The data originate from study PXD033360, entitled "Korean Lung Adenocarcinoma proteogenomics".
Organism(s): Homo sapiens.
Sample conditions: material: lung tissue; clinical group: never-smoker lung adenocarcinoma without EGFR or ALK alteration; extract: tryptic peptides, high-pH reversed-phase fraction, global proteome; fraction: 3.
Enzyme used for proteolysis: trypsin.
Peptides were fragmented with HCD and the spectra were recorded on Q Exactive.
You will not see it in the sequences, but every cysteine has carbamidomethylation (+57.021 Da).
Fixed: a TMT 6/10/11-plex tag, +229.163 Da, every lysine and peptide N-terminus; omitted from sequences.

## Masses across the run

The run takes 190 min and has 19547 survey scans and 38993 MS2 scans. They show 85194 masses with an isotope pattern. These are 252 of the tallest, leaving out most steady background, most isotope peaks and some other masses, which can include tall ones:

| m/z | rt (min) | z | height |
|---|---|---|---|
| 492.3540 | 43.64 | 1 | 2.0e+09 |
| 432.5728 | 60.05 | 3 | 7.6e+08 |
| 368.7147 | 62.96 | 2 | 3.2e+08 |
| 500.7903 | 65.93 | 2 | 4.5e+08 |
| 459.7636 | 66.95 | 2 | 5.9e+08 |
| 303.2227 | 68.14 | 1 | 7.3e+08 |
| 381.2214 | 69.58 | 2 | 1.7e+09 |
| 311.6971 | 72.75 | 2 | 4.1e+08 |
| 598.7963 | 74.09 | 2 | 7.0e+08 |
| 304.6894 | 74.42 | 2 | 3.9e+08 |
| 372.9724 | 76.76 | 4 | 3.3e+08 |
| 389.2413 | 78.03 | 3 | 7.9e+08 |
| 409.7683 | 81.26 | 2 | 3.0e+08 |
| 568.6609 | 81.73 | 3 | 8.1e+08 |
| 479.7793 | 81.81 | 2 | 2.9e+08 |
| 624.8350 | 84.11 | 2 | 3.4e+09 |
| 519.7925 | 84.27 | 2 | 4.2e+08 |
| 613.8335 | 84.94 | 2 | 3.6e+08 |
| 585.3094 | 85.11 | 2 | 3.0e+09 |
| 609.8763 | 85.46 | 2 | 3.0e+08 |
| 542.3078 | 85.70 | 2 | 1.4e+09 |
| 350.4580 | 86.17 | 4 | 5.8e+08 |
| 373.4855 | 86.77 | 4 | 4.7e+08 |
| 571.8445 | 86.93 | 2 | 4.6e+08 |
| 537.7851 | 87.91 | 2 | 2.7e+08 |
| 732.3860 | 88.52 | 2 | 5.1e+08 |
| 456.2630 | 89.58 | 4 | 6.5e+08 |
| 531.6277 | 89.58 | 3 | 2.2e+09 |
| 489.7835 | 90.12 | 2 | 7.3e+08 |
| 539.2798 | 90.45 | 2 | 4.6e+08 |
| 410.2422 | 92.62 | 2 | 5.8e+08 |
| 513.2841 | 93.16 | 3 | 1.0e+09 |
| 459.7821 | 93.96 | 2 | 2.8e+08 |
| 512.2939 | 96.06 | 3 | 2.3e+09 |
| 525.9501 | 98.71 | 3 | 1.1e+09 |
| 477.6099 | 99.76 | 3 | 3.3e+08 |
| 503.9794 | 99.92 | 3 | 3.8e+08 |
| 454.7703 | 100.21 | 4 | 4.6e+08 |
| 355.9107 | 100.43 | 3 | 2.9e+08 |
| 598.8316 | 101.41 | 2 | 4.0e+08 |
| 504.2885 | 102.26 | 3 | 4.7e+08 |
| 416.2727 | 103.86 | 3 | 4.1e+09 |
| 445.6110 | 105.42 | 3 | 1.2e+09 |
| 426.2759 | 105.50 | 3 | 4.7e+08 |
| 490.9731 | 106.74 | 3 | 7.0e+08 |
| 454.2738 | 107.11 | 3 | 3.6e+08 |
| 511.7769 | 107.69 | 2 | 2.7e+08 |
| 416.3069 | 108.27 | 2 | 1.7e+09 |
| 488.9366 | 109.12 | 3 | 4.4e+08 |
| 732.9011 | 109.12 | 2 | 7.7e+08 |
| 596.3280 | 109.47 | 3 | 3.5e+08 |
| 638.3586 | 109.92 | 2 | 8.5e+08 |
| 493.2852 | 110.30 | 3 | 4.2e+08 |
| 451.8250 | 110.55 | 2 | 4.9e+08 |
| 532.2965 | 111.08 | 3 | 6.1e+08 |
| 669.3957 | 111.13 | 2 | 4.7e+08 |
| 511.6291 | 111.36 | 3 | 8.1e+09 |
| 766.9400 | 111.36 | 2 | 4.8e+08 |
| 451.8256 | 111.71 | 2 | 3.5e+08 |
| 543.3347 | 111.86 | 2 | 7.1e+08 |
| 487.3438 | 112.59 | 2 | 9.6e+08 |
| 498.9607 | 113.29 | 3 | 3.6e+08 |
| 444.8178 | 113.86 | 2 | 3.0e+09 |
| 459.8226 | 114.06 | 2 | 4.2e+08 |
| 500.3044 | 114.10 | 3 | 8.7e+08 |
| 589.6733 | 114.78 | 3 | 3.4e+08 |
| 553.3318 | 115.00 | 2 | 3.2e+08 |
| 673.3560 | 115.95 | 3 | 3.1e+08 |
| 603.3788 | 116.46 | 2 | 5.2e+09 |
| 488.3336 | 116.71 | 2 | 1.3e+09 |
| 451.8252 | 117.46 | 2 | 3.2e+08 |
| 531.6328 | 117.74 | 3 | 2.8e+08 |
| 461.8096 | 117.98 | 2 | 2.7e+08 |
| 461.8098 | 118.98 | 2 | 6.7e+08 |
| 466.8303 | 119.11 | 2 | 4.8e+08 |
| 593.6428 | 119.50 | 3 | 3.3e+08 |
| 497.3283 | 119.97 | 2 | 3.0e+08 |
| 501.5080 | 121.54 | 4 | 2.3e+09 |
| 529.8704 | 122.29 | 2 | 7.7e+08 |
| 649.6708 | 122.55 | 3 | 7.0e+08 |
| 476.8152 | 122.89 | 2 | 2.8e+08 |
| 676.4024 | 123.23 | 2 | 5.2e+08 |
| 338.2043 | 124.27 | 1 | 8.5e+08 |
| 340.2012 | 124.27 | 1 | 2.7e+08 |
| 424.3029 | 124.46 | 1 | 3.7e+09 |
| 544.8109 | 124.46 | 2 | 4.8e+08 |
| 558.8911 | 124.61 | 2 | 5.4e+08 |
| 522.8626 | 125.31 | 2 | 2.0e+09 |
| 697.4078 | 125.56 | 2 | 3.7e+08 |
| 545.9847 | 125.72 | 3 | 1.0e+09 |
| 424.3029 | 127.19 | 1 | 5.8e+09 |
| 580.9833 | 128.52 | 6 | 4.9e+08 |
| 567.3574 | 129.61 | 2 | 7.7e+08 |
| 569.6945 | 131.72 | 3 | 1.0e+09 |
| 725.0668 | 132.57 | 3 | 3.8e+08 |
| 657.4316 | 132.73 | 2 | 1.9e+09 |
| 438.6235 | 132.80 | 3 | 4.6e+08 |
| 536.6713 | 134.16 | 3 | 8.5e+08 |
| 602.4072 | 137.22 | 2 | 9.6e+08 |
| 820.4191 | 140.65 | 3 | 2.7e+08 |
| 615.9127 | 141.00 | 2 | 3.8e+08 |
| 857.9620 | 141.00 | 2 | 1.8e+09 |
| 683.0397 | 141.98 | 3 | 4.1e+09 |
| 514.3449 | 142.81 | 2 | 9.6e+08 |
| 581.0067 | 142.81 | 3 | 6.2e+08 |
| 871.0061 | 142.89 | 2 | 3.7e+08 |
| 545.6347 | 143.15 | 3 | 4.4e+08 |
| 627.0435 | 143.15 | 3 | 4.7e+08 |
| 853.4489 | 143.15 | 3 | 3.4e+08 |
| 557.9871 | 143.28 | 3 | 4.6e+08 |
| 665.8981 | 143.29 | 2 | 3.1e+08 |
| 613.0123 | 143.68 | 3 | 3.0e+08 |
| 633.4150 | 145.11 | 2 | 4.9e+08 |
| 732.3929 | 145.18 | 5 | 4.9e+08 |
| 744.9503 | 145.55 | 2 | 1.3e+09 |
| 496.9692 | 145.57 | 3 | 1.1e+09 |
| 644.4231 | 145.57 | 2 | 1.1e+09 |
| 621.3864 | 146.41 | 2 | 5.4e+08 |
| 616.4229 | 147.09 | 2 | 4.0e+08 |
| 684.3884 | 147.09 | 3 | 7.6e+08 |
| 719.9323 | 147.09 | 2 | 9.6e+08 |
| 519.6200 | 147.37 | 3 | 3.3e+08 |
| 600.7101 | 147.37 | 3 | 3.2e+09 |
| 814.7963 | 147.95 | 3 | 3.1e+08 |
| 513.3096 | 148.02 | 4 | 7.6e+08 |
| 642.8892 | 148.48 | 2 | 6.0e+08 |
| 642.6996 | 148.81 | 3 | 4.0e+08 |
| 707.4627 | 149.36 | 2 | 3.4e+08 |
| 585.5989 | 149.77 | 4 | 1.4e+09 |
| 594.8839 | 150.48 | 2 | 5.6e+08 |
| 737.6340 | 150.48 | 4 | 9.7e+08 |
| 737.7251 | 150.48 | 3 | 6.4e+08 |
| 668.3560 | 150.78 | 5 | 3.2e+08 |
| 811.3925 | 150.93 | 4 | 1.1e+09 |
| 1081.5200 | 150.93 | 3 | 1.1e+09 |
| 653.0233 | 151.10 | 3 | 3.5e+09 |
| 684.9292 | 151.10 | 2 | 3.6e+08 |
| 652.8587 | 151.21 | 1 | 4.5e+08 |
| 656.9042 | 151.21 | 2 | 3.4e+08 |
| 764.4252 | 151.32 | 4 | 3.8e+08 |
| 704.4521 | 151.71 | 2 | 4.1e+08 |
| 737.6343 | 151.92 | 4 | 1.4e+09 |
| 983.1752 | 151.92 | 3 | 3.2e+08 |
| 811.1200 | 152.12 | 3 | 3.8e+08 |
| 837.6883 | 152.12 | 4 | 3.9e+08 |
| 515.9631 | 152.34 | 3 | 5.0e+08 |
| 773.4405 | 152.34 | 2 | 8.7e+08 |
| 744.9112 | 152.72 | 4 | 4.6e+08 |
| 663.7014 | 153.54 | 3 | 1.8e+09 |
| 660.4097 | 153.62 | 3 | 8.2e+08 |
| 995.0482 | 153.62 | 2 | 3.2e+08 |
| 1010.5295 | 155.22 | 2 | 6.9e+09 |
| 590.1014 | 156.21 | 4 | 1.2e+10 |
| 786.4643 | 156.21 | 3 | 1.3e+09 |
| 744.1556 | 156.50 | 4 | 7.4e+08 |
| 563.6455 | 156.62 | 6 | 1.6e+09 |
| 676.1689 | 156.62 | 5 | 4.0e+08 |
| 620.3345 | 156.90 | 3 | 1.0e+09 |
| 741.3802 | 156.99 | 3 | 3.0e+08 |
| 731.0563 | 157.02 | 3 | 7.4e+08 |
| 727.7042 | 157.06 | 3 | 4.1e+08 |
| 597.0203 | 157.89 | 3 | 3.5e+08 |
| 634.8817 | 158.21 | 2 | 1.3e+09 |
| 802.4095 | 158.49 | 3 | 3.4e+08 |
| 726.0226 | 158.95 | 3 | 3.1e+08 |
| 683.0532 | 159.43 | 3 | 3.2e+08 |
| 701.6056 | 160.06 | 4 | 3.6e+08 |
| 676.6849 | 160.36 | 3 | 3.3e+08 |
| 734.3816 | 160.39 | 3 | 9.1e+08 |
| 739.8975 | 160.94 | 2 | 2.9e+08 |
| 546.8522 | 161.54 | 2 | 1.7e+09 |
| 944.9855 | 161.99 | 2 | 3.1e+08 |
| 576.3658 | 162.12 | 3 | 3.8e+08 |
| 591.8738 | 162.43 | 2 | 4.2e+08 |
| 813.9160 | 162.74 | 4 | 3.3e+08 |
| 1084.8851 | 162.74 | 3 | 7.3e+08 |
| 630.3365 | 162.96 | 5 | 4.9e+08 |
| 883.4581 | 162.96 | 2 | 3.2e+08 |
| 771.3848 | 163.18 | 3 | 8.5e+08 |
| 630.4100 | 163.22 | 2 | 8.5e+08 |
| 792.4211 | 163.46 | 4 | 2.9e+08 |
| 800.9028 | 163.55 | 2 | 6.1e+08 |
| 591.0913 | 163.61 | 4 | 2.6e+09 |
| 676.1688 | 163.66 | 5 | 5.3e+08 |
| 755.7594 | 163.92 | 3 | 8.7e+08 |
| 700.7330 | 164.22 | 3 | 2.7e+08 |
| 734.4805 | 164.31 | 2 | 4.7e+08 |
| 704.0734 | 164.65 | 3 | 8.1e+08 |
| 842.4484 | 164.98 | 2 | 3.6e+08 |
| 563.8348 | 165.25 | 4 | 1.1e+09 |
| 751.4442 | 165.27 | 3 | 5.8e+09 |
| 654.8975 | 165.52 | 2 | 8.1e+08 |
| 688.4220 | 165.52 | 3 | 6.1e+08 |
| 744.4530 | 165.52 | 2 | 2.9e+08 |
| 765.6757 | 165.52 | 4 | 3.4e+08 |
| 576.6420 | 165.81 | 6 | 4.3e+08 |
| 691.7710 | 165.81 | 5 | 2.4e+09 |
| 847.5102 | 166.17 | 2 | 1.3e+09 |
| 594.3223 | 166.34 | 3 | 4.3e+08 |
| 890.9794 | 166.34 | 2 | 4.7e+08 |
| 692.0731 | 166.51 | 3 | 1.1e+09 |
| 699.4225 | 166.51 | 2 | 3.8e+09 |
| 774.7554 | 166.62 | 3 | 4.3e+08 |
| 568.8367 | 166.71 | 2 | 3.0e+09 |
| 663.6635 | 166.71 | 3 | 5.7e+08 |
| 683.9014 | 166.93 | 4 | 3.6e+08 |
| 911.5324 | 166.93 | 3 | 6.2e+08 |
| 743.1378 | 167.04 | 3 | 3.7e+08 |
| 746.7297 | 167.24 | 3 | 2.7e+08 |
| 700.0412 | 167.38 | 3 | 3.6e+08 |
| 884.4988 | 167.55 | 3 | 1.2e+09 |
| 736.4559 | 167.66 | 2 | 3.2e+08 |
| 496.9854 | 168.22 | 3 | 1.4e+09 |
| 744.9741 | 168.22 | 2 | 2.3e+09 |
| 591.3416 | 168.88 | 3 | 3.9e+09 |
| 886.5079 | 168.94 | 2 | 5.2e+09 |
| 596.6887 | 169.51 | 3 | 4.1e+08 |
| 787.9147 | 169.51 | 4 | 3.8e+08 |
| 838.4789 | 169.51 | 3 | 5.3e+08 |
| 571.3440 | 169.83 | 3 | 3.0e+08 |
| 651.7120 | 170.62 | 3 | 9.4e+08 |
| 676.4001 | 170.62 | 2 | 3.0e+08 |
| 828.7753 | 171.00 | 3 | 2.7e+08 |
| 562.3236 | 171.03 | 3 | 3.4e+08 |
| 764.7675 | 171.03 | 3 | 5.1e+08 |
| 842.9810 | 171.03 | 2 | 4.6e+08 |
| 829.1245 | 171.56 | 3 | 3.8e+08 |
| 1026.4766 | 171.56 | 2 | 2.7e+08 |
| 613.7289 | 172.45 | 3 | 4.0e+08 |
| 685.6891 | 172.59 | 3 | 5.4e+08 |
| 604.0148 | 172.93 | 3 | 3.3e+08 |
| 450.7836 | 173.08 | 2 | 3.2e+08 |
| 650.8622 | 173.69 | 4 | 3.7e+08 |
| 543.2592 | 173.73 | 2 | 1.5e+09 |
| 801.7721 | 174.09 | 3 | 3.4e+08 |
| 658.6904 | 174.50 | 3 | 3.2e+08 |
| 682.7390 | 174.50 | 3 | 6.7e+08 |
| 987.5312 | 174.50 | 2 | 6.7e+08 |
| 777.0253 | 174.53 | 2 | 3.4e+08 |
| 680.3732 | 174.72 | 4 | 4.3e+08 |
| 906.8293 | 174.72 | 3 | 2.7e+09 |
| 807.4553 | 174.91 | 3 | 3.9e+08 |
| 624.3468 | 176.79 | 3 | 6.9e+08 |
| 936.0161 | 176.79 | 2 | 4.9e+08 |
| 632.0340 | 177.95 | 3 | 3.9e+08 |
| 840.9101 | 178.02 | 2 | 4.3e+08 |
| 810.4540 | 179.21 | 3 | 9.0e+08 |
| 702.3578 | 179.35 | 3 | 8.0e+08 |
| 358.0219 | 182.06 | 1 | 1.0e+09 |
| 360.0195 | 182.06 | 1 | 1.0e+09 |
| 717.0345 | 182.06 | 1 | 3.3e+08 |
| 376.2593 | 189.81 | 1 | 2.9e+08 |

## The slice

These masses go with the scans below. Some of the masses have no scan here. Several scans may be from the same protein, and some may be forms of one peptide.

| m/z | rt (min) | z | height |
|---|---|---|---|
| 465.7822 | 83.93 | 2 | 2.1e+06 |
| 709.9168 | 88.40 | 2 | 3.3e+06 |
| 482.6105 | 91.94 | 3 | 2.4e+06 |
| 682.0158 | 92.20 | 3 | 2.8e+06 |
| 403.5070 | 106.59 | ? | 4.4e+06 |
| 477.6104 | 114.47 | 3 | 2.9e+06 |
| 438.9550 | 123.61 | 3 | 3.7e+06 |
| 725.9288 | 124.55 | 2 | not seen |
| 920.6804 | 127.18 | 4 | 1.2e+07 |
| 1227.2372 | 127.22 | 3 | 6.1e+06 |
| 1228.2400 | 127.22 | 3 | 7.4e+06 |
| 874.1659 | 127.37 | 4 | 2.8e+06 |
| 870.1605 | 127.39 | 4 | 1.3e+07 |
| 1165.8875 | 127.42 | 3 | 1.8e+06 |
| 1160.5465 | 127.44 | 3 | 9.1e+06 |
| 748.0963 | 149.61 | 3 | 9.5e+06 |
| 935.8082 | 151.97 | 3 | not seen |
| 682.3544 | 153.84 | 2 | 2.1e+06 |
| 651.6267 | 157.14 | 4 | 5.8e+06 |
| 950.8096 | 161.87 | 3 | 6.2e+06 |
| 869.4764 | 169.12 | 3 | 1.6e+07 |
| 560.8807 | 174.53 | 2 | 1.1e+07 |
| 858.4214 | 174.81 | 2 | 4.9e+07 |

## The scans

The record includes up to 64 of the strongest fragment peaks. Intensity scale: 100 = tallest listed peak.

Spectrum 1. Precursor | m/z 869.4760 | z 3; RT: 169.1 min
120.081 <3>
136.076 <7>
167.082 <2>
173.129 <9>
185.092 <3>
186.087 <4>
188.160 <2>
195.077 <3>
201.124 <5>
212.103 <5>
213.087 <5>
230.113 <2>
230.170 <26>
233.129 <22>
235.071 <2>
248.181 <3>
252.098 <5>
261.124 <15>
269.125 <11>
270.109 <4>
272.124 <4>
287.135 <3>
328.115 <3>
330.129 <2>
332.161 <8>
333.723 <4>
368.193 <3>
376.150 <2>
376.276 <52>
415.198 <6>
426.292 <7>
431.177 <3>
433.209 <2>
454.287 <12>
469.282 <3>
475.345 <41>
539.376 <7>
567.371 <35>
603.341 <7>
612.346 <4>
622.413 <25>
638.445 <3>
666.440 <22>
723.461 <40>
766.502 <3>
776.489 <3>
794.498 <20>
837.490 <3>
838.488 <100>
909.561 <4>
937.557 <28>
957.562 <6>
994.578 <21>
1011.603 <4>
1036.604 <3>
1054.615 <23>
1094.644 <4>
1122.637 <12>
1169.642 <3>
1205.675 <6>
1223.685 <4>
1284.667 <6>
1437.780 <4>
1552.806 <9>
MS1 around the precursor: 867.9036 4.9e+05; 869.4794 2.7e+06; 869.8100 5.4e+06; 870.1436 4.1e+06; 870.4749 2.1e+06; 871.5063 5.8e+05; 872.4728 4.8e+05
Proposed peptides:
* E(-h2o)ILVGDVGQTVDDPYATFVK: 0.90
Peak assignments: y1 (376.276), y2 (475.345), y3 (622.413), y5 (794.498), y6 (957.562), y7 (1054.615), y8 (1169.642), y9 (1284.667), b2 (454.287), b3 (567.371), b4 (666.440), b5 (723.461), b6 (838.488), b7 (937.557), b8 (994.578), b9 (1122.637), b10 (1223.685), b12 (1437.780), b13 (1552.806), y5-H2O (776.489), y7-H2O (1036.604), b10-H2O (1205.675), a2 (426.292), a3 (539.376), a4 (638.445), a7 (909.561), a9 (1094.644), internal TV-CO (173.129), internal DP-CO (185.092), internal GQ (186.087), internal TV (201.124), internal QT-H2O (212.103), internal DP (213.087), internal QT (230.113), internal PY-CO (233.129), internal PY (261.124), internal GQT-H2O (269.125), internal VGD (272.124), internal GQT (287.135), internal DDP (328.115), internal VDD (330.129), internal PYA (332.161), internal DPY (376.150), internal TVDD (431.177), internal PYAT (433.209), immonium F (120.081), immonium Y (136.076), cleaved tag (230.170)

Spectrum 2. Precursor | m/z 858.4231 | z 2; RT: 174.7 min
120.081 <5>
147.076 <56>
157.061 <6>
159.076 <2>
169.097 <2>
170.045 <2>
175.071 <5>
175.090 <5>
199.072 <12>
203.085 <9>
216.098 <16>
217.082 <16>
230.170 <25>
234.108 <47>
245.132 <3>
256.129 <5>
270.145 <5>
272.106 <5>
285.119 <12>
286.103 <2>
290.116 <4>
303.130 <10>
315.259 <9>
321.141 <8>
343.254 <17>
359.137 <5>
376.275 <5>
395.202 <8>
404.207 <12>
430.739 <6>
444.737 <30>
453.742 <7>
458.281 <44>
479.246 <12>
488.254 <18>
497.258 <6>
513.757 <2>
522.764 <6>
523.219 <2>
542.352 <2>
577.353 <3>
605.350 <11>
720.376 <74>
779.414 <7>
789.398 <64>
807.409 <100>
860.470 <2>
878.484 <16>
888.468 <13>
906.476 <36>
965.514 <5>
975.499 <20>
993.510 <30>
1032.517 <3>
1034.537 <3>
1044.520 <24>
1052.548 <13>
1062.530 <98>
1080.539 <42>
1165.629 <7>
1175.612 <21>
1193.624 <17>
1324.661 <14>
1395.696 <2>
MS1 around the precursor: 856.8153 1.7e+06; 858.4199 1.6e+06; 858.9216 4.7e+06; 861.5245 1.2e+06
Proposed peptides:
* IDFDSVSSIMASSQ: 0.99
Peak assignments: y1 (147.076), y2 (234.108), y3 (321.141), y5 (523.219), b1 (343.254), b2 (458.281), b3 (605.350), b4 (720.376), b5 (807.409), b6 (906.476), b7 (993.510), b8 (1080.539), b9 (1193.624), b10 (1324.661), b11 (1395.696), y2-H2O (216.098), y2-NH3 (217.082), y3-H2O (303.130), b5-H2O (789.398), b6-H2O (888.468), b7-H2O (975.499), b8-H2O (1062.530), b9-H2O (1175.612), a1 (315.259), a3 (577.353), a5 (779.414), a6 (878.484), a7 (965.514), a8 (1052.548), a9 (1165.629), internal SS-H2O (157.061), internal AS (159.076), internal SS (175.071), internal MA-CO (175.090), internal MA (203.085), internal IM (245.132), internal MAS-H2O (272.106), internal MAS (290.116), immonium F (120.081), cleaved tag (230.170)

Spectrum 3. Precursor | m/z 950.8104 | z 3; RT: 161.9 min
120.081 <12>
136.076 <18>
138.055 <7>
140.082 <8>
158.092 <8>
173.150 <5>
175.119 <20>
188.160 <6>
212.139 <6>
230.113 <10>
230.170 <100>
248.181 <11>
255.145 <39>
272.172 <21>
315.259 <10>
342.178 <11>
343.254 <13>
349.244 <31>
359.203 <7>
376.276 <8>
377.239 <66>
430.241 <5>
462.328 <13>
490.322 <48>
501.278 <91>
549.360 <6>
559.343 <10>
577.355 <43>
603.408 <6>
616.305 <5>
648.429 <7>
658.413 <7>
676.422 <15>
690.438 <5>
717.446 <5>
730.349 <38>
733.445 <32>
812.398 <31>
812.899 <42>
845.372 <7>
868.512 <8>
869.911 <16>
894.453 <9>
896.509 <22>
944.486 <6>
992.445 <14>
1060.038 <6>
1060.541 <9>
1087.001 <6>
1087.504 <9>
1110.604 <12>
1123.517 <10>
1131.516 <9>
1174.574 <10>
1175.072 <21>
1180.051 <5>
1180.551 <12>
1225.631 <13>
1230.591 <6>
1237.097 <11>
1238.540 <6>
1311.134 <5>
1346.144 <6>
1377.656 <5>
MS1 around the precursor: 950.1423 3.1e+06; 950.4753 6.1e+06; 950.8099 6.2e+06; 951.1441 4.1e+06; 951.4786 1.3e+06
Proposed peptides:
* FISVGYVDDTQFVRFDNDAASPR picked at isotope +2: 0.99
Peak assignments: y1 (175.119), y2 (272.172), y3 (359.203), y4 (430.241), y5 (501.278), y6 (616.305), y7 (730.349), y8 (845.372), y9 (992.445), y14^2 (812.398), y15^2 (869.911), y19^2 (1087.001), y21^2 (1180.051), b1 (377.239), b2 (490.322), b3 (577.355), b4 (676.422), b5 (733.445), b6 (896.509), b8 (1110.604), b9 (1225.631), b16^2 (1060.038), b18^2 (1174.574), y1-NH3 (158.092), y2-NH3 (255.145), y3-NH3 (342.178), y10-NH3 (1131.516), y11-NH3 (1230.591), y12-NH3 (1377.656), b3-H2O (559.343), b4-H2O (658.413), b20-NH3^2 (1237.097), a1 (349.244), a2 (462.328), a3 (549.360), a4 (648.429), a6 (868.512), internal TQ (230.113), immonium F (120.081), immonium Y (136.076), cleaved tag (230.170), y14^2 iso1 (812.899), b16^2 iso1 (1060.541), y19^2 iso1 (1087.504), b18^2 iso1 (1175.072), y21^2 iso1 (1180.551)

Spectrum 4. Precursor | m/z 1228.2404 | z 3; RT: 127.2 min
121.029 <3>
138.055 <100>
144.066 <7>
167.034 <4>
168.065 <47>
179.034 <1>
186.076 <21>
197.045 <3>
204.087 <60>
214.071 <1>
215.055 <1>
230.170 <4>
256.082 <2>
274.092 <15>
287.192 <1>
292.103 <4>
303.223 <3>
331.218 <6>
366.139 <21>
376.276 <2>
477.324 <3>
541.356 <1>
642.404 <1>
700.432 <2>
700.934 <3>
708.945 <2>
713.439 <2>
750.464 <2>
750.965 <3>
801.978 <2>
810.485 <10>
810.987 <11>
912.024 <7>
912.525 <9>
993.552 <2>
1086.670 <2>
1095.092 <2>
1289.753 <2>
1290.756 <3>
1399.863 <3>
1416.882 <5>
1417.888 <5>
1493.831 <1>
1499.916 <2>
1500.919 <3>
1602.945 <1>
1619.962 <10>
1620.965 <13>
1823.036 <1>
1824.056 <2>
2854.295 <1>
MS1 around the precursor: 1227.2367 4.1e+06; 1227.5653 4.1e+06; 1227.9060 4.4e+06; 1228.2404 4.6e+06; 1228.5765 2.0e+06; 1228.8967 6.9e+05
Proposed peptides:
* TPLTANITK plus an N-glycan near 2264 Da; its composition is open, taking the precursor as the M+2 isotope peak: 0.90
Peak assignments: y1 (376.276), y2 (477.324), y8 (1086.670), b1 (331.218), b3 (541.356), b4 (642.404), b5 (713.439), y3-NH3^2 (287.192), a1 (303.223), HexNAc fragment (138.055), HexNAc fragment (144.066), HexNAc-2H2O (168.065), HexNAc-H2O (186.076), HexNAc (204.087), HexHexNAc (366.139), Y0^2 (708.945), Y1^2 (810.485), Y2^2 (912.024), Y0 (1416.882), Y1 (1619.962), Y2 (1823.036), cleaved tag (230.170), Y1^2 iso1 (810.987), Y2^2 iso1 (912.525), Y0 iso1 (1417.888), Y1 iso1 (1620.965)

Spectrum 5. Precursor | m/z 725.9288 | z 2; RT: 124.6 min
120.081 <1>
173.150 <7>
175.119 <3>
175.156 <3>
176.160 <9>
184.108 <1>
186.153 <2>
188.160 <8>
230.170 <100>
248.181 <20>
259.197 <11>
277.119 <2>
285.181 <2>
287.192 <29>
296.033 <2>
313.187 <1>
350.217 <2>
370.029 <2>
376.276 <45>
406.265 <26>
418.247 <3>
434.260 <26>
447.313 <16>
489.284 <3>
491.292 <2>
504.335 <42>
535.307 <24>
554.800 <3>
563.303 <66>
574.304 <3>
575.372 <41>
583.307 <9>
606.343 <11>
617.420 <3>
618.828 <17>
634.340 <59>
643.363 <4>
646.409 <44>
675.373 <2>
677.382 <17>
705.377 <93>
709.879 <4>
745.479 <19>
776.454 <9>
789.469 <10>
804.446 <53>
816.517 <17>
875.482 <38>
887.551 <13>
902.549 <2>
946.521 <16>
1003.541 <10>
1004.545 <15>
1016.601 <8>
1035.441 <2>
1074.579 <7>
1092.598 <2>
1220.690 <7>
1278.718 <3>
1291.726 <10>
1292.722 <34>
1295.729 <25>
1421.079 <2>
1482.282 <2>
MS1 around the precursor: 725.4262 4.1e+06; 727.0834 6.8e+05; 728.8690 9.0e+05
Proposed peptides: none found

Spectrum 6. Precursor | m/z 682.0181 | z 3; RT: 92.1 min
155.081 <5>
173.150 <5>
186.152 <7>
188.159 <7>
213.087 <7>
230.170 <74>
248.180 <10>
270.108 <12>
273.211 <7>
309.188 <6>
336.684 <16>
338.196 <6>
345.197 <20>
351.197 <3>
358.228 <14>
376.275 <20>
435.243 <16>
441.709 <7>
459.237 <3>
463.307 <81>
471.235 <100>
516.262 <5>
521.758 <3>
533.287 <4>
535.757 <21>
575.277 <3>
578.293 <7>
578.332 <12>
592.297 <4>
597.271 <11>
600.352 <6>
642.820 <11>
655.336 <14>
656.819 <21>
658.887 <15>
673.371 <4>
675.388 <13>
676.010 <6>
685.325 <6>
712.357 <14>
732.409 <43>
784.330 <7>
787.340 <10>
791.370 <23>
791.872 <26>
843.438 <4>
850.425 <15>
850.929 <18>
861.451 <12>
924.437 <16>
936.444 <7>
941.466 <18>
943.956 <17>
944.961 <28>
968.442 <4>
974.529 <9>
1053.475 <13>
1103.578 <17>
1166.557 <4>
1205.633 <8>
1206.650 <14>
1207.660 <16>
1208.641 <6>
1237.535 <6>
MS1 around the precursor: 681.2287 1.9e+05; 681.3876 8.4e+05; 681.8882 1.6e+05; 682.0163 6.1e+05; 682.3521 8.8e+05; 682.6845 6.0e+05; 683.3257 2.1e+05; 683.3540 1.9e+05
Proposed peptides:
* DGGGRGPDELEGPDSK: 0.99
Peak assignments: y1 (376.275), y2 (463.307), y3 (578.332), y4 (675.388), y4^2 (338.196), y5 (732.409), y6 (861.451), y7 (974.529), y8 (1103.578), y15^2 (850.425), b1 (345.197), b3 (459.237), b4 (516.262), b5^2 (336.684), b8 (941.466), b8^2 (471.235), b9^2 (535.757), b10^2 (592.297), b11^2 (656.819), b12^2 (685.325), b14^2 (791.370), y6-H2O (843.438), b5-NH3 (655.336), b6-NH3 (712.357), b8-NH3 (924.437), b9-NH3 (1053.475), b10-NH3 (1166.557), parent-H2O^3 (676.010), internal GP (155.081), internal PD (213.087), internal GPD (270.108), cleaved tag (230.170), b14^2 iso1 (791.872), y15^2 iso1 (850.929)

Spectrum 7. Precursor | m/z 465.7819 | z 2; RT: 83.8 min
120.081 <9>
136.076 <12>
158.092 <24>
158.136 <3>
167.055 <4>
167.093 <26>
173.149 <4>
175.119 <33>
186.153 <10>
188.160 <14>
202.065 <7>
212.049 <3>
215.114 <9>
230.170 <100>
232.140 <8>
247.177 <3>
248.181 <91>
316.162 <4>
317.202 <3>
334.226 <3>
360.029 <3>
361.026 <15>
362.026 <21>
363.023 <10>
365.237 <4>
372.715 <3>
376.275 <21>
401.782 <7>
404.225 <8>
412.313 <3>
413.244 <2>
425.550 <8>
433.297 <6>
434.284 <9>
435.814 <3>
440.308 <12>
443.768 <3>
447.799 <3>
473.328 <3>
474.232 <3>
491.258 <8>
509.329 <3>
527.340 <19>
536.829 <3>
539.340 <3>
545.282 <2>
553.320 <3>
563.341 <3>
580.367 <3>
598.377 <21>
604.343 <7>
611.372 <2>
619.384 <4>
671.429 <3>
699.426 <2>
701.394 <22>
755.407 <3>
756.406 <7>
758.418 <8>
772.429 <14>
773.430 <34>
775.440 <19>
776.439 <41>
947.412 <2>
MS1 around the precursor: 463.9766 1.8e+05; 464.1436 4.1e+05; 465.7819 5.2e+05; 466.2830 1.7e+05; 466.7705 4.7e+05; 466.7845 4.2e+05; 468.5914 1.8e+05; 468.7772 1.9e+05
Proposed peptides:
* PLSATGR: 0.99
Peak assignments: y1 (175.119), y2 (232.140), y4 (404.225), y5 (491.258), y6 (604.343), b2 (440.308), b3 (527.340), b4 (598.377), b5 (699.426), y1-NH3 (158.092), y2-NH3 (215.114), y3-NH3 (316.162), y5-NH3 (474.232), b3-H2O (509.329), b4-H2O (580.367), a2 (412.313), a5 (671.429), cleaved tag (230.170)

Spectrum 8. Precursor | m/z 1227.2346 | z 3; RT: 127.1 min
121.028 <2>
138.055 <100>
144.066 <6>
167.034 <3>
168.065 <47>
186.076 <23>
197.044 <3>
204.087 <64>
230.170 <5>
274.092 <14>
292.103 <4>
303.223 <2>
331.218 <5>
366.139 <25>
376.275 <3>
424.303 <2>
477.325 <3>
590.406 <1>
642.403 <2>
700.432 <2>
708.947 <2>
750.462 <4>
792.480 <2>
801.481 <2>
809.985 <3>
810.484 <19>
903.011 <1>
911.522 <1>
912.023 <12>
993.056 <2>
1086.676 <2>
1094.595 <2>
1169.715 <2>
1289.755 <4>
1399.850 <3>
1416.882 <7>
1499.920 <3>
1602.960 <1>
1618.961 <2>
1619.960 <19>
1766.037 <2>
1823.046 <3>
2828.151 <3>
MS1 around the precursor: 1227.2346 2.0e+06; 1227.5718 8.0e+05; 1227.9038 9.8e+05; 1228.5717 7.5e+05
Proposed peptides:
* TPLTAN(HexNAc5Hex5Fuc1NeuAc1)ITK: 0.90
Peak assignments: y1 (376.275), y2 (477.325), y3 (590.406), y8 (1086.676), b1 (331.218), b4 (642.403), a1 (303.223), HexNAc fragment (138.055), HexNAc fragment (144.066), HexNAc-2H2O (168.065), HexNAc-H2O (186.076), HexNAc (204.087), NeuAc-H2O (274.092), NeuAc (292.103), HexHexNAc (366.139), Y0^2 (708.947), Y1^2 (810.484), Y2^2 (912.023), Y3^2 (993.056), Y0 (1416.882), Y1 (1619.960), Y1+Fuc (1766.037), Y2 (1823.046), cleaved tag (230.170)

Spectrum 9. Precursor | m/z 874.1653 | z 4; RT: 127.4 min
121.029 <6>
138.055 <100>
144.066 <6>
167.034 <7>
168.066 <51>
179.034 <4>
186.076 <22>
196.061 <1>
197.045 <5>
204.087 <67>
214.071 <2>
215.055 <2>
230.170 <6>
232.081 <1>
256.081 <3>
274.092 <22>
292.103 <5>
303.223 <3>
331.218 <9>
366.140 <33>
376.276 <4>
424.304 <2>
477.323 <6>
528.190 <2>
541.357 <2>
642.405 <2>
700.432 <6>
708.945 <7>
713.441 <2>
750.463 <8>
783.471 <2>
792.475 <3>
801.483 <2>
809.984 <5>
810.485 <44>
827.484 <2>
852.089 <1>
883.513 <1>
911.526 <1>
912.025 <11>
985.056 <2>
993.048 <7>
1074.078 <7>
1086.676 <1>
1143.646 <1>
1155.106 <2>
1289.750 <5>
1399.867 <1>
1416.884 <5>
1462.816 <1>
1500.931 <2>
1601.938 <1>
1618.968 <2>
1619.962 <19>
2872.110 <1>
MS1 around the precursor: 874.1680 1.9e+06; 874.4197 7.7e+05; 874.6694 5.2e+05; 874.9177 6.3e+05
Proposed peptides:
* TPLTANITK carrying about 2077 Da of N-glycan of unsettled composition: 0.90
Peak assignments: y1 (376.276), y2 (477.323), y8 (1086.676), b1 (331.218), b3 (541.357), b4 (642.405), b5 (713.441), b6 (827.484), a1 (303.223), HexNAc fragment (138.055), HexNAc fragment (144.066), HexNAc-2H2O (168.066), HexNAc-H2O (186.076), HexNAc (204.087), HexHexNAc (366.140), Hex2HexNAc (528.190), Y0^2 (708.945), Y1^2 (810.485), Y1+Fuc^2 (883.513), Y2^2 (912.025), Y2+Fuc^2 (985.056), Y3^2 (993.048), Y4^2 (1074.078), Y5^2 (1155.106), Y0 (1416.884), Y1 (1619.962), cleaved tag (230.170)

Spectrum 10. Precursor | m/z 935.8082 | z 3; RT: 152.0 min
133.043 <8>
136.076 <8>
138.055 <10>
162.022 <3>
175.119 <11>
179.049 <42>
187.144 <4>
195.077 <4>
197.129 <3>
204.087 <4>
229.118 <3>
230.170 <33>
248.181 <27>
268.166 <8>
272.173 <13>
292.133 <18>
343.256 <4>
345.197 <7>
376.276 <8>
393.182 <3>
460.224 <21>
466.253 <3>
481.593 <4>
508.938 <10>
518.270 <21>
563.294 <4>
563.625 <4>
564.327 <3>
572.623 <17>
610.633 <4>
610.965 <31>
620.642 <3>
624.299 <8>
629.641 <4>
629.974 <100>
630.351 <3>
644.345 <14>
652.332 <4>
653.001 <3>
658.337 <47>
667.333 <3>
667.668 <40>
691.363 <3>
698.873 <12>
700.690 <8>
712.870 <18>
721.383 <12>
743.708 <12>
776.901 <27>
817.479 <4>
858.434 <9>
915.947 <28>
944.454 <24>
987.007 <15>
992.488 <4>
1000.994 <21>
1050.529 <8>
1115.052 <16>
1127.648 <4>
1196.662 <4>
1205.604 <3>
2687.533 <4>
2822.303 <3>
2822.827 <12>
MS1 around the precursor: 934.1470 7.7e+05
Proposed peptides:
* DDKPVNCHQYDGLVELATIC: 0.90
Peak assignments: y1 (179.049), y2 (292.133), y3 (393.182), b1 (345.197), b2 (460.224), b3 (817.479), b6 (1127.648), b6^2 (564.327), b7^2 (644.345), b8^2 (712.870), b9^2 (776.901), b10^2 (858.434), b11^2 (915.947), b12^2 (944.454), b13^2 (1000.994), b14^2 (1050.529), b15^2 (1115.052), b13-NH3^2 (992.488), immonium C(cam) (133.043), immonium Y (136.076), cleaved tag (230.170)

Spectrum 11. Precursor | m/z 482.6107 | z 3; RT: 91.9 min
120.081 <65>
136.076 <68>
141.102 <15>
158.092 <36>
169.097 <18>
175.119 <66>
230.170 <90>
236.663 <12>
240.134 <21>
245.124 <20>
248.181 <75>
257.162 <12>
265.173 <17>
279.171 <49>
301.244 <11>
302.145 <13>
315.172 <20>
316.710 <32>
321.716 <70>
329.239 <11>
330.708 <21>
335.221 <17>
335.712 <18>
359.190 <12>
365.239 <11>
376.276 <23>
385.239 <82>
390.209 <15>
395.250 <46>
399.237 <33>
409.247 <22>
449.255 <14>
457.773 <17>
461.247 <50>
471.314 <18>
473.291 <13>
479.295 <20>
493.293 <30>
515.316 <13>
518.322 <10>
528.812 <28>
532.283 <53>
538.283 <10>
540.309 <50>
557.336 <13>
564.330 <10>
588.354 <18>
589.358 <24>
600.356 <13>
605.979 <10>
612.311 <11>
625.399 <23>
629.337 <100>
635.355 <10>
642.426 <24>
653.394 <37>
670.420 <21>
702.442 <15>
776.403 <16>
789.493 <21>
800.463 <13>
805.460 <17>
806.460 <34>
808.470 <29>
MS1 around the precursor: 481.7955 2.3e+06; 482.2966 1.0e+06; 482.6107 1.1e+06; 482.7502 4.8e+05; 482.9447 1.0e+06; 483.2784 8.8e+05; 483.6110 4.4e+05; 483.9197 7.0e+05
Proposed peptides:
* RNGIFPAAAGSR: 0.99
Peak assignments: y1 (175.119), y4 (390.209), y5 (461.247), y6 (532.283), y7 (629.337), y7^2 (315.172), y8 (776.403), b3 (557.336), b3^2 (279.171), b4 (670.420), b4^2 (335.712), b5^2 (409.247), b6^2 (457.773), b7^2 (493.293), b8^2 (528.812), b9^2 (564.330), y1-NH3 (158.092), y2-NH3 (245.124), y3-NH3 (302.145), y7-NH3 (612.311), b3-NH3 (540.309), b4-NH3 (653.394), b5-NH3 (800.463), a4 (642.426), internal PA-CO (141.102), internal PA (169.097), internal PAA (240.134), immonium F (120.081), cleaved tag (230.170)

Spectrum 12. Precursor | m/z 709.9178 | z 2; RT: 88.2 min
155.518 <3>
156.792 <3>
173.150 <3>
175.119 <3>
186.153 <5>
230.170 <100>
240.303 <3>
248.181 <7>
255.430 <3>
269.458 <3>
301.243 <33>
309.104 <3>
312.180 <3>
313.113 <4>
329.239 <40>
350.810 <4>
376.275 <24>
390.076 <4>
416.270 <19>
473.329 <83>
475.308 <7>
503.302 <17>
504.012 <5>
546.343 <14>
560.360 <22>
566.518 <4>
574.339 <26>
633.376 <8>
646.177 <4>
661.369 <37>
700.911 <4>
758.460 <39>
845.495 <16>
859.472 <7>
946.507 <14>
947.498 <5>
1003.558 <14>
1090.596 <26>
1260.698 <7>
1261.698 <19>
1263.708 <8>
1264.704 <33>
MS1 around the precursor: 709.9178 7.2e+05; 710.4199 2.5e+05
Proposed peptides:
* VSSASPTSPK: 0.99
Peak assignments: y1 (376.275), y2 (473.329), y3 (560.360), y5 (758.460), y6 (845.495), y8 (1003.558), y9 (1090.596), b1 (329.239), b2 (416.270), b3 (503.302), b4 (574.339), b5 (661.369), b7 (859.472), b8 (946.507), a1 (301.243), a3 (475.308), a4 (546.343), a5 (633.376), parent-H2O^2 (700.911), cleaved tag (230.170)

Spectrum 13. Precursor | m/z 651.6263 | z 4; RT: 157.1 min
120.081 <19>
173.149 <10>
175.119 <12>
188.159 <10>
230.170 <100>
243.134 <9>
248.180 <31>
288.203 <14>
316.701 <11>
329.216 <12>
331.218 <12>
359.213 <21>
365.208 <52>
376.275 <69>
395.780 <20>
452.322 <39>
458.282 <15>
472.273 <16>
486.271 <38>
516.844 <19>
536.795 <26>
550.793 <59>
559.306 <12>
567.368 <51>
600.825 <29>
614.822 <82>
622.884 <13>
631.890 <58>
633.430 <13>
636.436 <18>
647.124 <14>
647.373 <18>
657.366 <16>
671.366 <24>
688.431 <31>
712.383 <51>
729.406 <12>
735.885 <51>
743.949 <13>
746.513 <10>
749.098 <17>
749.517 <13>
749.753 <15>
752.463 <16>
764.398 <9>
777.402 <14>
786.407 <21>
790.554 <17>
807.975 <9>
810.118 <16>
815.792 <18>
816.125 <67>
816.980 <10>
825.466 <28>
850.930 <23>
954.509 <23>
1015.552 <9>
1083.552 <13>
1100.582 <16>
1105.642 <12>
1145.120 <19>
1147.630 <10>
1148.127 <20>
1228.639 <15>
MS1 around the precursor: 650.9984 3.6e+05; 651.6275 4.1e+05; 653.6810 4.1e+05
Proposed peptides:
* EVRDLEEQIETELGKK: 0.99
Peak assignments: y1 (376.275), y3 (790.554), y3^2 (395.780), y4^2 (452.322), y5^2 (516.844), y6^2 (567.368), y7^2 (631.890), y8^2 (688.431), y9^2 (752.463), y10^2 (816.980), y15^3 (749.098), b1 (359.213), b2 (458.282), b4 (729.406), b4^2 (365.208), b6^2 (486.271), b7 (1100.582), b7^2 (550.793), b8 (1228.639), b8^2 (614.822), b9^2 (671.366), b10^2 (735.885), b11^2 (786.407), b12^2 (850.930), y7-H2O^2 (622.884), y9-NH3^2 (743.949), y10-H2O^2 (807.975), b4-NH3 (712.383), b5-NH3 (825.466), b6-NH3 (954.509), b7-NH3 (1083.552), b11-H2O^2 (777.402), a1 (331.218), parent-H2O^4 (647.124), parent-NH3^4 (647.373), internal LE (243.134), cleaved tag (230.170)

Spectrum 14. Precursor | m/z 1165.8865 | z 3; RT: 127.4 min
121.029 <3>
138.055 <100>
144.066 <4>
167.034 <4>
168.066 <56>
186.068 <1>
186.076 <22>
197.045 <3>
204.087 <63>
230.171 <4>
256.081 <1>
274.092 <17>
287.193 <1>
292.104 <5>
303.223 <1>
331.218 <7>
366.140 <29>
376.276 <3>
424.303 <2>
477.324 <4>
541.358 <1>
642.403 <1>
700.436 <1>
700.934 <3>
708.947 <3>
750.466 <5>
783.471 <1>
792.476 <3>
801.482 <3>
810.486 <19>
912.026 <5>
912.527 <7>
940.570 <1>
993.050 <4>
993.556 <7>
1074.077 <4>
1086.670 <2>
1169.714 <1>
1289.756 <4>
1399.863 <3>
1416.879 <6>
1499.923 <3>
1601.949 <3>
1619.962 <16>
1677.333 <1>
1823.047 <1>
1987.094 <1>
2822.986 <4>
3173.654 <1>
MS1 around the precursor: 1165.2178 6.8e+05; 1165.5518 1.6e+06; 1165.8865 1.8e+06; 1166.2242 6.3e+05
Proposed peptides:
* TPLTANITK carrying about 2077 Da of N-glycan of unsettled composition, taking the precursor as the M+2 isotope peak: 0.90
Peak assignments: y1 (376.276), y2 (477.324), y8 (1086.670), b1 (331.218), b3 (541.358), b4 (642.403), b7 (940.570), y3-NH3^2 (287.193), a1 (303.223), HexNAc fragment (138.055), HexNAc fragment (144.066), HexNAc-2H2O (168.066), HexNAc-H2O (186.076), HexNAc (204.087), HexHexNAc (366.140), Y0^2 (708.947), Y1^2 (810.486), Y2^2 (912.026), Y3^2 (993.050), Y4^2 (1074.077), Y0 (1416.879), Y1 (1619.962), Y2 (1823.047), cleaved tag (230.171), Y2^2 iso1 (912.527), Y3^2 iso1 (993.556)

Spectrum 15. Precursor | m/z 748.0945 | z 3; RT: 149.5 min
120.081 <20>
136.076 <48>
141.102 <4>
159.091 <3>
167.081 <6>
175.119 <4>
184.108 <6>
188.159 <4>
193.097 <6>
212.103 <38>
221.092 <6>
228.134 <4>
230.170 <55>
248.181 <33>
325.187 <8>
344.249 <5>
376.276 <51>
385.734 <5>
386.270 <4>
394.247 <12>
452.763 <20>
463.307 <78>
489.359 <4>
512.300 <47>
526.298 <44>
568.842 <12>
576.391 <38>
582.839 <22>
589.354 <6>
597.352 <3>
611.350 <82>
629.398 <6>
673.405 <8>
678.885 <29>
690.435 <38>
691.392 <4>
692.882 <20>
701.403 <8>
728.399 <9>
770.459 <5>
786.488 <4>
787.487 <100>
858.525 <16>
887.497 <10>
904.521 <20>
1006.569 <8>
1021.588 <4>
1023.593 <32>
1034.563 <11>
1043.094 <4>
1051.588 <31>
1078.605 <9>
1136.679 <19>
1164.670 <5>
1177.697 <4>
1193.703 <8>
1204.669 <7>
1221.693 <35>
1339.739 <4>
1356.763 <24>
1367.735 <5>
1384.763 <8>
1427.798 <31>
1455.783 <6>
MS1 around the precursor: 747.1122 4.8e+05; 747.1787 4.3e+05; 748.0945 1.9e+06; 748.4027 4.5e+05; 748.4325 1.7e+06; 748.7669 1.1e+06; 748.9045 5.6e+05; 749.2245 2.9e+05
Proposed peptides:
* RFLGSGGFIGYAPNLSK: 0.99
Peak assignments: y1 (376.276), y2 (463.307), y3 (576.391), y4 (690.435), y5 (787.487), y5^2 (394.247), y6 (858.525), y7 (1021.588), y8 (1078.605), b1 (386.270), b7 (904.521), b7^2 (452.763), b8 (1051.588), b8^2 (526.298), b9 (1164.670), b9^2 (582.839), b10 (1221.693), b10^2 (611.350), b11 (1384.763), b11^2 (692.882), b12 (1455.783), b12^2 (728.399), y4-NH3 (673.405), y5-NH3 (770.459), y5-NH3^2 (385.734), b3-NH3 (629.398), b7-NH3 (887.497), b8-NH3 (1034.563), b10-NH3 (1204.669), b11-NH3 (1367.735), a8 (1023.593), a9 (1136.679), a10 (1193.703), a11 (1356.763), a12 (1427.798), internal PN-CO (184.108), internal GY-CO (193.097), internal PN (212.103), internal GY (221.092), internal NL (228.134), internal PNL (325.187), immonium F (120.081), immonium Y (136.076), cleaved tag (230.170)

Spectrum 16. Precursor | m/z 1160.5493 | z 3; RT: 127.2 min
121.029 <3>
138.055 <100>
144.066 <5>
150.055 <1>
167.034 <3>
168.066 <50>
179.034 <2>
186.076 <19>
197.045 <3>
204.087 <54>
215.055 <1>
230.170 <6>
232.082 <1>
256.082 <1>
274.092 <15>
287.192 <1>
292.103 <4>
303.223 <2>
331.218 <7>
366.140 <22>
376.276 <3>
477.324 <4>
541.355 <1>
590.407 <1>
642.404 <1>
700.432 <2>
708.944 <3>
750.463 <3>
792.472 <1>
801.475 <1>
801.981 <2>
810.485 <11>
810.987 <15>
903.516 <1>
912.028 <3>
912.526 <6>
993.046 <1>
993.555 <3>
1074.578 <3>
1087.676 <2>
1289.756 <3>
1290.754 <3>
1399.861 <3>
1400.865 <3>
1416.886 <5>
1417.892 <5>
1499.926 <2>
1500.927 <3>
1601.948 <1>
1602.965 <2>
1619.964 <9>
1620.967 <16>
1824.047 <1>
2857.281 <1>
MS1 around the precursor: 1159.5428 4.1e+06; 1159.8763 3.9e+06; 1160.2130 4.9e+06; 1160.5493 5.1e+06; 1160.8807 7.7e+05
Proposed peptides:
* TPLTANITK carrying about 2061 Da of N-glycan of unsettled composition, taking the precursor as the M+2 isotope peak: 0.90
Peak assignments: y1 (376.276), y2 (477.324), y3 (590.407), b1 (331.218), b3 (541.355), b4 (642.404), y3-NH3^2 (287.192), a1 (303.223), HexNAc fragment (138.055), HexNAc fragment (144.066), HexNAc-2H2O (168.066), HexNAc-H2O (186.076), HexNAc (204.087), HexHexNAc (366.140), Y0^2 (708.944), Y1^2 (810.485), Y2^2 (912.028), Y3^2 (993.046), Y0 (1416.886), Y1 (1619.964), cleaved tag (230.170), Y1^2 iso1 (810.987), Y2^2 iso1 (912.526), Y3^2 iso1 (993.555), Y0 iso1 (1417.892), Y1 iso1 (1620.967)

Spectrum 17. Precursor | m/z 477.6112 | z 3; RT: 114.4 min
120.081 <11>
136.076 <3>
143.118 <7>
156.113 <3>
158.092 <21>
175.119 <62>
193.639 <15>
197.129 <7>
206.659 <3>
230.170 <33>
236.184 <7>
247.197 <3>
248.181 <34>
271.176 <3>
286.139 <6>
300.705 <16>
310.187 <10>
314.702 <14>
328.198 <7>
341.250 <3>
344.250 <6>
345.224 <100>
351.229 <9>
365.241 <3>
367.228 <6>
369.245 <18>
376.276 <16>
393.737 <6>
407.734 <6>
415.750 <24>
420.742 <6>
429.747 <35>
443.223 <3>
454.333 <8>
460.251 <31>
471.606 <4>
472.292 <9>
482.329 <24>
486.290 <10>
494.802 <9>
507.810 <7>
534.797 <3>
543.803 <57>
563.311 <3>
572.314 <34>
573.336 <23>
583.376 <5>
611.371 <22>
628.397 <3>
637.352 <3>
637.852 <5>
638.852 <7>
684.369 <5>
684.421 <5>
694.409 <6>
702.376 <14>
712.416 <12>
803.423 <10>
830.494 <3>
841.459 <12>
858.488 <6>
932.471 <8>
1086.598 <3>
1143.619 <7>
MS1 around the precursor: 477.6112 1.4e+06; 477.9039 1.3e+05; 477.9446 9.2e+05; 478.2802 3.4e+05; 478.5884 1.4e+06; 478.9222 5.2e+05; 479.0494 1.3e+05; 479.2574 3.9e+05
Proposed peptides:
* RLETELDGLR: 0.99
Peak assignments: y1 (175.119), y3 (345.224), y4 (460.251), y5 (573.336), y6 (702.376), y7 (803.423), y8 (932.471), b1^2 (193.639), b3 (628.397), b3^2 (314.702), b5 (858.488), b5^2 (429.747), b6^2 (486.290), b7 (1086.598), b7^2 (543.803), b8 (1143.619), b8^2 (572.314), y1-NH3 (158.092), y2-NH3 (271.176), y3-NH3 (328.198), y4-NH3 (443.223), y6-H2O (684.369), b2-NH3 (482.329), b3-NH3 (611.371), b4-NH3 (712.416), b5-NH3 (841.459), b5-H2O^2 (420.742), b7-H2O^2 (534.797), b8-H2O^2 (563.311), a5 (830.494), parent-H2O^3 (471.606), internal LDG (286.139), cleaved tag (230.170)

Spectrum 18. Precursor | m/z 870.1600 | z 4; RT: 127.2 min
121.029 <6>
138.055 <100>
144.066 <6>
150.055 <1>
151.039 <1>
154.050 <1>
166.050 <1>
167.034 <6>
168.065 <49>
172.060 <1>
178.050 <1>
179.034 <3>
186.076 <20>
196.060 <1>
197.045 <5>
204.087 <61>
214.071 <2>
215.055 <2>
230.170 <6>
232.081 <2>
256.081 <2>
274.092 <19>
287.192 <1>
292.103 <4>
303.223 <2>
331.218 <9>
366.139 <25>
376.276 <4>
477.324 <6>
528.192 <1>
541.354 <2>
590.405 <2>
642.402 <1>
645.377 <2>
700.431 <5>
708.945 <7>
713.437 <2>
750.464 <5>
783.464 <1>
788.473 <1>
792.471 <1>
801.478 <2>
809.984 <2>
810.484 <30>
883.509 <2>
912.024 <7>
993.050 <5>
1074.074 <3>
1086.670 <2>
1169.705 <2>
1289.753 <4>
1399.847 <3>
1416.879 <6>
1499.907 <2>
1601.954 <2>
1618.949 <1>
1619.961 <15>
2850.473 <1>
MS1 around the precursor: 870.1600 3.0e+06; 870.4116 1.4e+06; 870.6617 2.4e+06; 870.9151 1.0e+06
Proposed peptides:
* TPLTAN(HexNAc4Hex5Fuc1NeuAc1)ITK picked at isotope +1: 0.90
Peak assignments: y1 (376.276), y2 (477.324), y3 (590.405), y8 (1086.670), b1 (331.218), b3 (541.354), b4 (642.402), b5 (713.437), y3-NH3^2 (287.192), a1 (303.223), HexNAc fragment (138.055), HexNAc fragment (144.066), HexNAc-2H2O (168.065), HexNAc-H2O (186.076), HexNAc (204.087), NeuAc-H2O (274.092), NeuAc (292.103), HexHexNAc (366.139), Hex2HexNAc (528.192), Y0^2 (708.945), Y1^2 (810.484), Y1+Fuc^2 (883.509), Y2^2 (912.024), Y3^2 (993.050), Y4^2 (1074.074), Y0 (1416.879), Y1 (1619.961), cleaved tag (230.170)

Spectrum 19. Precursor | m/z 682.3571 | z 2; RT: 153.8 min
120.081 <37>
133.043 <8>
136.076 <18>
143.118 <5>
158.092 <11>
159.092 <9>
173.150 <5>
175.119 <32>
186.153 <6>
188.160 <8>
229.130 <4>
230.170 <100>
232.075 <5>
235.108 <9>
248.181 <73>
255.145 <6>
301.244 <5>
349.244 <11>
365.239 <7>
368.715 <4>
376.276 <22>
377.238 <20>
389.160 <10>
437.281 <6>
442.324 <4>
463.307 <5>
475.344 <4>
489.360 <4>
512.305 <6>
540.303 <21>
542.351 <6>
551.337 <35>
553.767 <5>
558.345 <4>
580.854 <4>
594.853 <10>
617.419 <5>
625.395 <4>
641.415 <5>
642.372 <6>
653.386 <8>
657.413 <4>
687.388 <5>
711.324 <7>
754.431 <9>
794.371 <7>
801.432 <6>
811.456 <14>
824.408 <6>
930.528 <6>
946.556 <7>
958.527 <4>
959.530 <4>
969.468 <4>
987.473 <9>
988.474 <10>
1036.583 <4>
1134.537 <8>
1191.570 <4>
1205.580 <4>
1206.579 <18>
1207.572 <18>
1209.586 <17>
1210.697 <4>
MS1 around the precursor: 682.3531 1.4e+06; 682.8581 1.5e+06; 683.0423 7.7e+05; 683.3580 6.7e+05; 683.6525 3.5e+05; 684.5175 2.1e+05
Proposed peptides:
* FYITGFCAR: 0.99
Peak assignments: y1 (175.119), y6 (711.324), y7 (824.408), y8 (987.473), b1 (377.238), b2 (540.303), b3 (653.386), b4 (754.431), b5 (811.456), b6 (958.527), y1-NH3 (158.092), y2-NH3 (229.130), y3-NH3 (389.160), y8-H2O (969.468), a1 (349.244), a2 (512.305), a3 (625.395), a6 (930.528), immonium F (120.081), immonium C(cam) (133.043), immonium Y (136.076), cleaved tag (230.170), b6 iso1 (959.530), y8 iso1 (988.474)

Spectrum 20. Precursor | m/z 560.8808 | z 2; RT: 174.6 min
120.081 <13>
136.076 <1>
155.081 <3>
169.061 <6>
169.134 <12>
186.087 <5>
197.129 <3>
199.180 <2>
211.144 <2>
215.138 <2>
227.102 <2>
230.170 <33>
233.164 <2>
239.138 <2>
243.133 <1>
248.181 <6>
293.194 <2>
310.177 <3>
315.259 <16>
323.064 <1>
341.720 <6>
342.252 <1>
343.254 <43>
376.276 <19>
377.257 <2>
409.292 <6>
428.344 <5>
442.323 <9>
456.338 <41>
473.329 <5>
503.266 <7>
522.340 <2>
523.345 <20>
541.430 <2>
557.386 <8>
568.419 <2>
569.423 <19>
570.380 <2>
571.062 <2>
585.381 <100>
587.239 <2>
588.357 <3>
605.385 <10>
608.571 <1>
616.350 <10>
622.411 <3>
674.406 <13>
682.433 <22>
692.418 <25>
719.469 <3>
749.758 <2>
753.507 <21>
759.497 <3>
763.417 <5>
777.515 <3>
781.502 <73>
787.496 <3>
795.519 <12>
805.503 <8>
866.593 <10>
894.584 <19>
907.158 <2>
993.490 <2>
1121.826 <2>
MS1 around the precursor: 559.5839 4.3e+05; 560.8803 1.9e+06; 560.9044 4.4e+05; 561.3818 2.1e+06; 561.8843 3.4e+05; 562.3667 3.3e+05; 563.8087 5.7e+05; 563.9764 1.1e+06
Proposed peptides: not identified

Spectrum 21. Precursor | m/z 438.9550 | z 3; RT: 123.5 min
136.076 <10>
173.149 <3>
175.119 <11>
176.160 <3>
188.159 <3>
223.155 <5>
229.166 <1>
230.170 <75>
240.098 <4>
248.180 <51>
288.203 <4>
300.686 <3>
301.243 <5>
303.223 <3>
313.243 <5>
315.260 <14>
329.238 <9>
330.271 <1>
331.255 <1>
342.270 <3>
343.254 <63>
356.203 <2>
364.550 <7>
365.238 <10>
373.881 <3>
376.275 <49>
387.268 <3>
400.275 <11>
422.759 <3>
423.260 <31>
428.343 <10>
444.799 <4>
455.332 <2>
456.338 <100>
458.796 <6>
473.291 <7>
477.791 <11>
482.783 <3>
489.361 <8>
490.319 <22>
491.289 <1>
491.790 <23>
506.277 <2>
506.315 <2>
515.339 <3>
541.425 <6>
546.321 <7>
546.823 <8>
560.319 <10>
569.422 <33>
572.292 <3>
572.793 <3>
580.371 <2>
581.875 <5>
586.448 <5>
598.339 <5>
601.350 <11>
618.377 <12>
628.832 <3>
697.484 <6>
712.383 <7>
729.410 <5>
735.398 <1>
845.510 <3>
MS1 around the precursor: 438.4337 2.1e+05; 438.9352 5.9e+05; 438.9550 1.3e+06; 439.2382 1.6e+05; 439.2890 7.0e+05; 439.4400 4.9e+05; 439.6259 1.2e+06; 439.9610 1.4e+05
Proposed peptides:
* LLIQQNK: 0.75
* LLLQQNK: 0.25
Peak assignments under the best match: y1 (376.275), y2 (490.319), y3 (618.377), b1 (343.254), b2 (456.338), b3 (569.422), b4 (697.484), y2-NH3 (473.291), y3-NH3 (601.350), y4-NH3 (729.410), a1 (315.260), a2 (428.343), a3 (541.425), cleaved tag (230.170)

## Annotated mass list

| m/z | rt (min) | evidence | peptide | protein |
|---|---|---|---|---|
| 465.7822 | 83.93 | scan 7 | PLSATGR | PDS5A |
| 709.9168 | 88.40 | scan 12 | VSSASPTSPK | Immunoglobulin alpha-2 heavy chain (P0DOX2) |
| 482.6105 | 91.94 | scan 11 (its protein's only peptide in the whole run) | RNGIFPAAAGSR | ARL6IP6 (rests on one peptide) |
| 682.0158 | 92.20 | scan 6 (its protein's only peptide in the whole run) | DGGGRGPDELEGPDSK | PRRC2A (rests on one peptide) |
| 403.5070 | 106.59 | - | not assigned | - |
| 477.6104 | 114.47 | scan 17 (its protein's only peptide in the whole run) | RLETELDGLR | HAAO (rests on one peptide) |
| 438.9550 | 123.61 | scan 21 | LLIQQNK (I or L uncertain) | PLOD1 (or a close relative) |
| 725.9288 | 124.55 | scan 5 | not assigned | - |
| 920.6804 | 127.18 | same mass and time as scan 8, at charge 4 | TPLTAN(HexNAc5Hex5Fuc1NeuAc1)ITK | Immunoglobulin alpha-2 heavy chain (P0DOX2) (or a close relative) |
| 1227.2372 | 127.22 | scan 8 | TPLTAN(HexNAc5Hex5Fuc1NeuAc1)ITK | Immunoglobulin alpha-2 heavy chain (P0DOX2) (or a close relative) |
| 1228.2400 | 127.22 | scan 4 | TPLTANITK carrying about 2264 Da of N-glycan of unsettled composition, taking the precursor as the M+2 isotope peak | Immunoglobulin alpha-2 heavy chain (P0DOX2) (or a close relative) |
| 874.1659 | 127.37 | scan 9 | TPLTANITK carrying about 2077 Da of N-glycan of unsettled composition | Immunoglobulin alpha-2 heavy chain (P0DOX2) (or a close relative) |
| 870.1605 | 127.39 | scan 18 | TPLTAN(HexNAc4Hex5Fuc1NeuAc1)ITK picked at isotope +1 | Immunoglobulin alpha-2 heavy chain (P0DOX2) (or a close relative) |
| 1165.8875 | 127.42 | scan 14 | TPLTANITK with an N-glycan of about 2077 Da, composition not settled, taking the precursor as the M+2 isotope peak | Immunoglobulin alpha-2 heavy chain (P0DOX2) (or a close relative) |
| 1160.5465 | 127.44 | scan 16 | TPLTANITK carrying about 2061 Da of N-glycan of unsettled composition, taking the precursor as the M+2 isotope peak | Immunoglobulin alpha-2 heavy chain (P0DOX2) (or a close relative) |
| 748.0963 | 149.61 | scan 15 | RFLGSGGFIGYAPNLSK | PLOD1 |
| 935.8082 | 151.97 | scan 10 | DDKPVNCHQYDGLVELATIC | ATP2A2 |
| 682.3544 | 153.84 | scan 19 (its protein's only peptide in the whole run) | FYITGFCAR | ZC3H4 (rests on one peptide) |
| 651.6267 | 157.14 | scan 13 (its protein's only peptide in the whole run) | EVRDLEEQIETELGKK | CCDC22 (rests on one peptide) |
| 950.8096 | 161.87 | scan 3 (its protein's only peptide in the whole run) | FISVGYVDDTQFVRFDNDAASPR picked at isotope +2 | HLA-E (rests on one peptide) |
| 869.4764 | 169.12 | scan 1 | E(-h2o)ILVGDVGQTVDDPYATFVK | CFL1 |
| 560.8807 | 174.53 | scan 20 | not assigned | - |
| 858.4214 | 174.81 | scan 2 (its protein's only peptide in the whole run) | IDFDSVSSIMASSQ | EIF3K (rests on one peptide) |

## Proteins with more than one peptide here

- Scans 4, 8, 9, 12, 14, 16 and 18: 2 peptides of Immunoglobulin alpha-2 heavy chain (P0DOX2). These scans cover residues 113-122 and 315-323 of its 455 residues. 1 of the peptides could also come from a close relative.
- Scans 15 and 21: 2 peptides of Procollagen-lysine,2-oxoglutarate 5-dioxygenase 1 (PLOD1, Q02809). These scans cover residues 150-166 and 395-401 of its 727 residues. 1 of the peptides could also come from a close relative.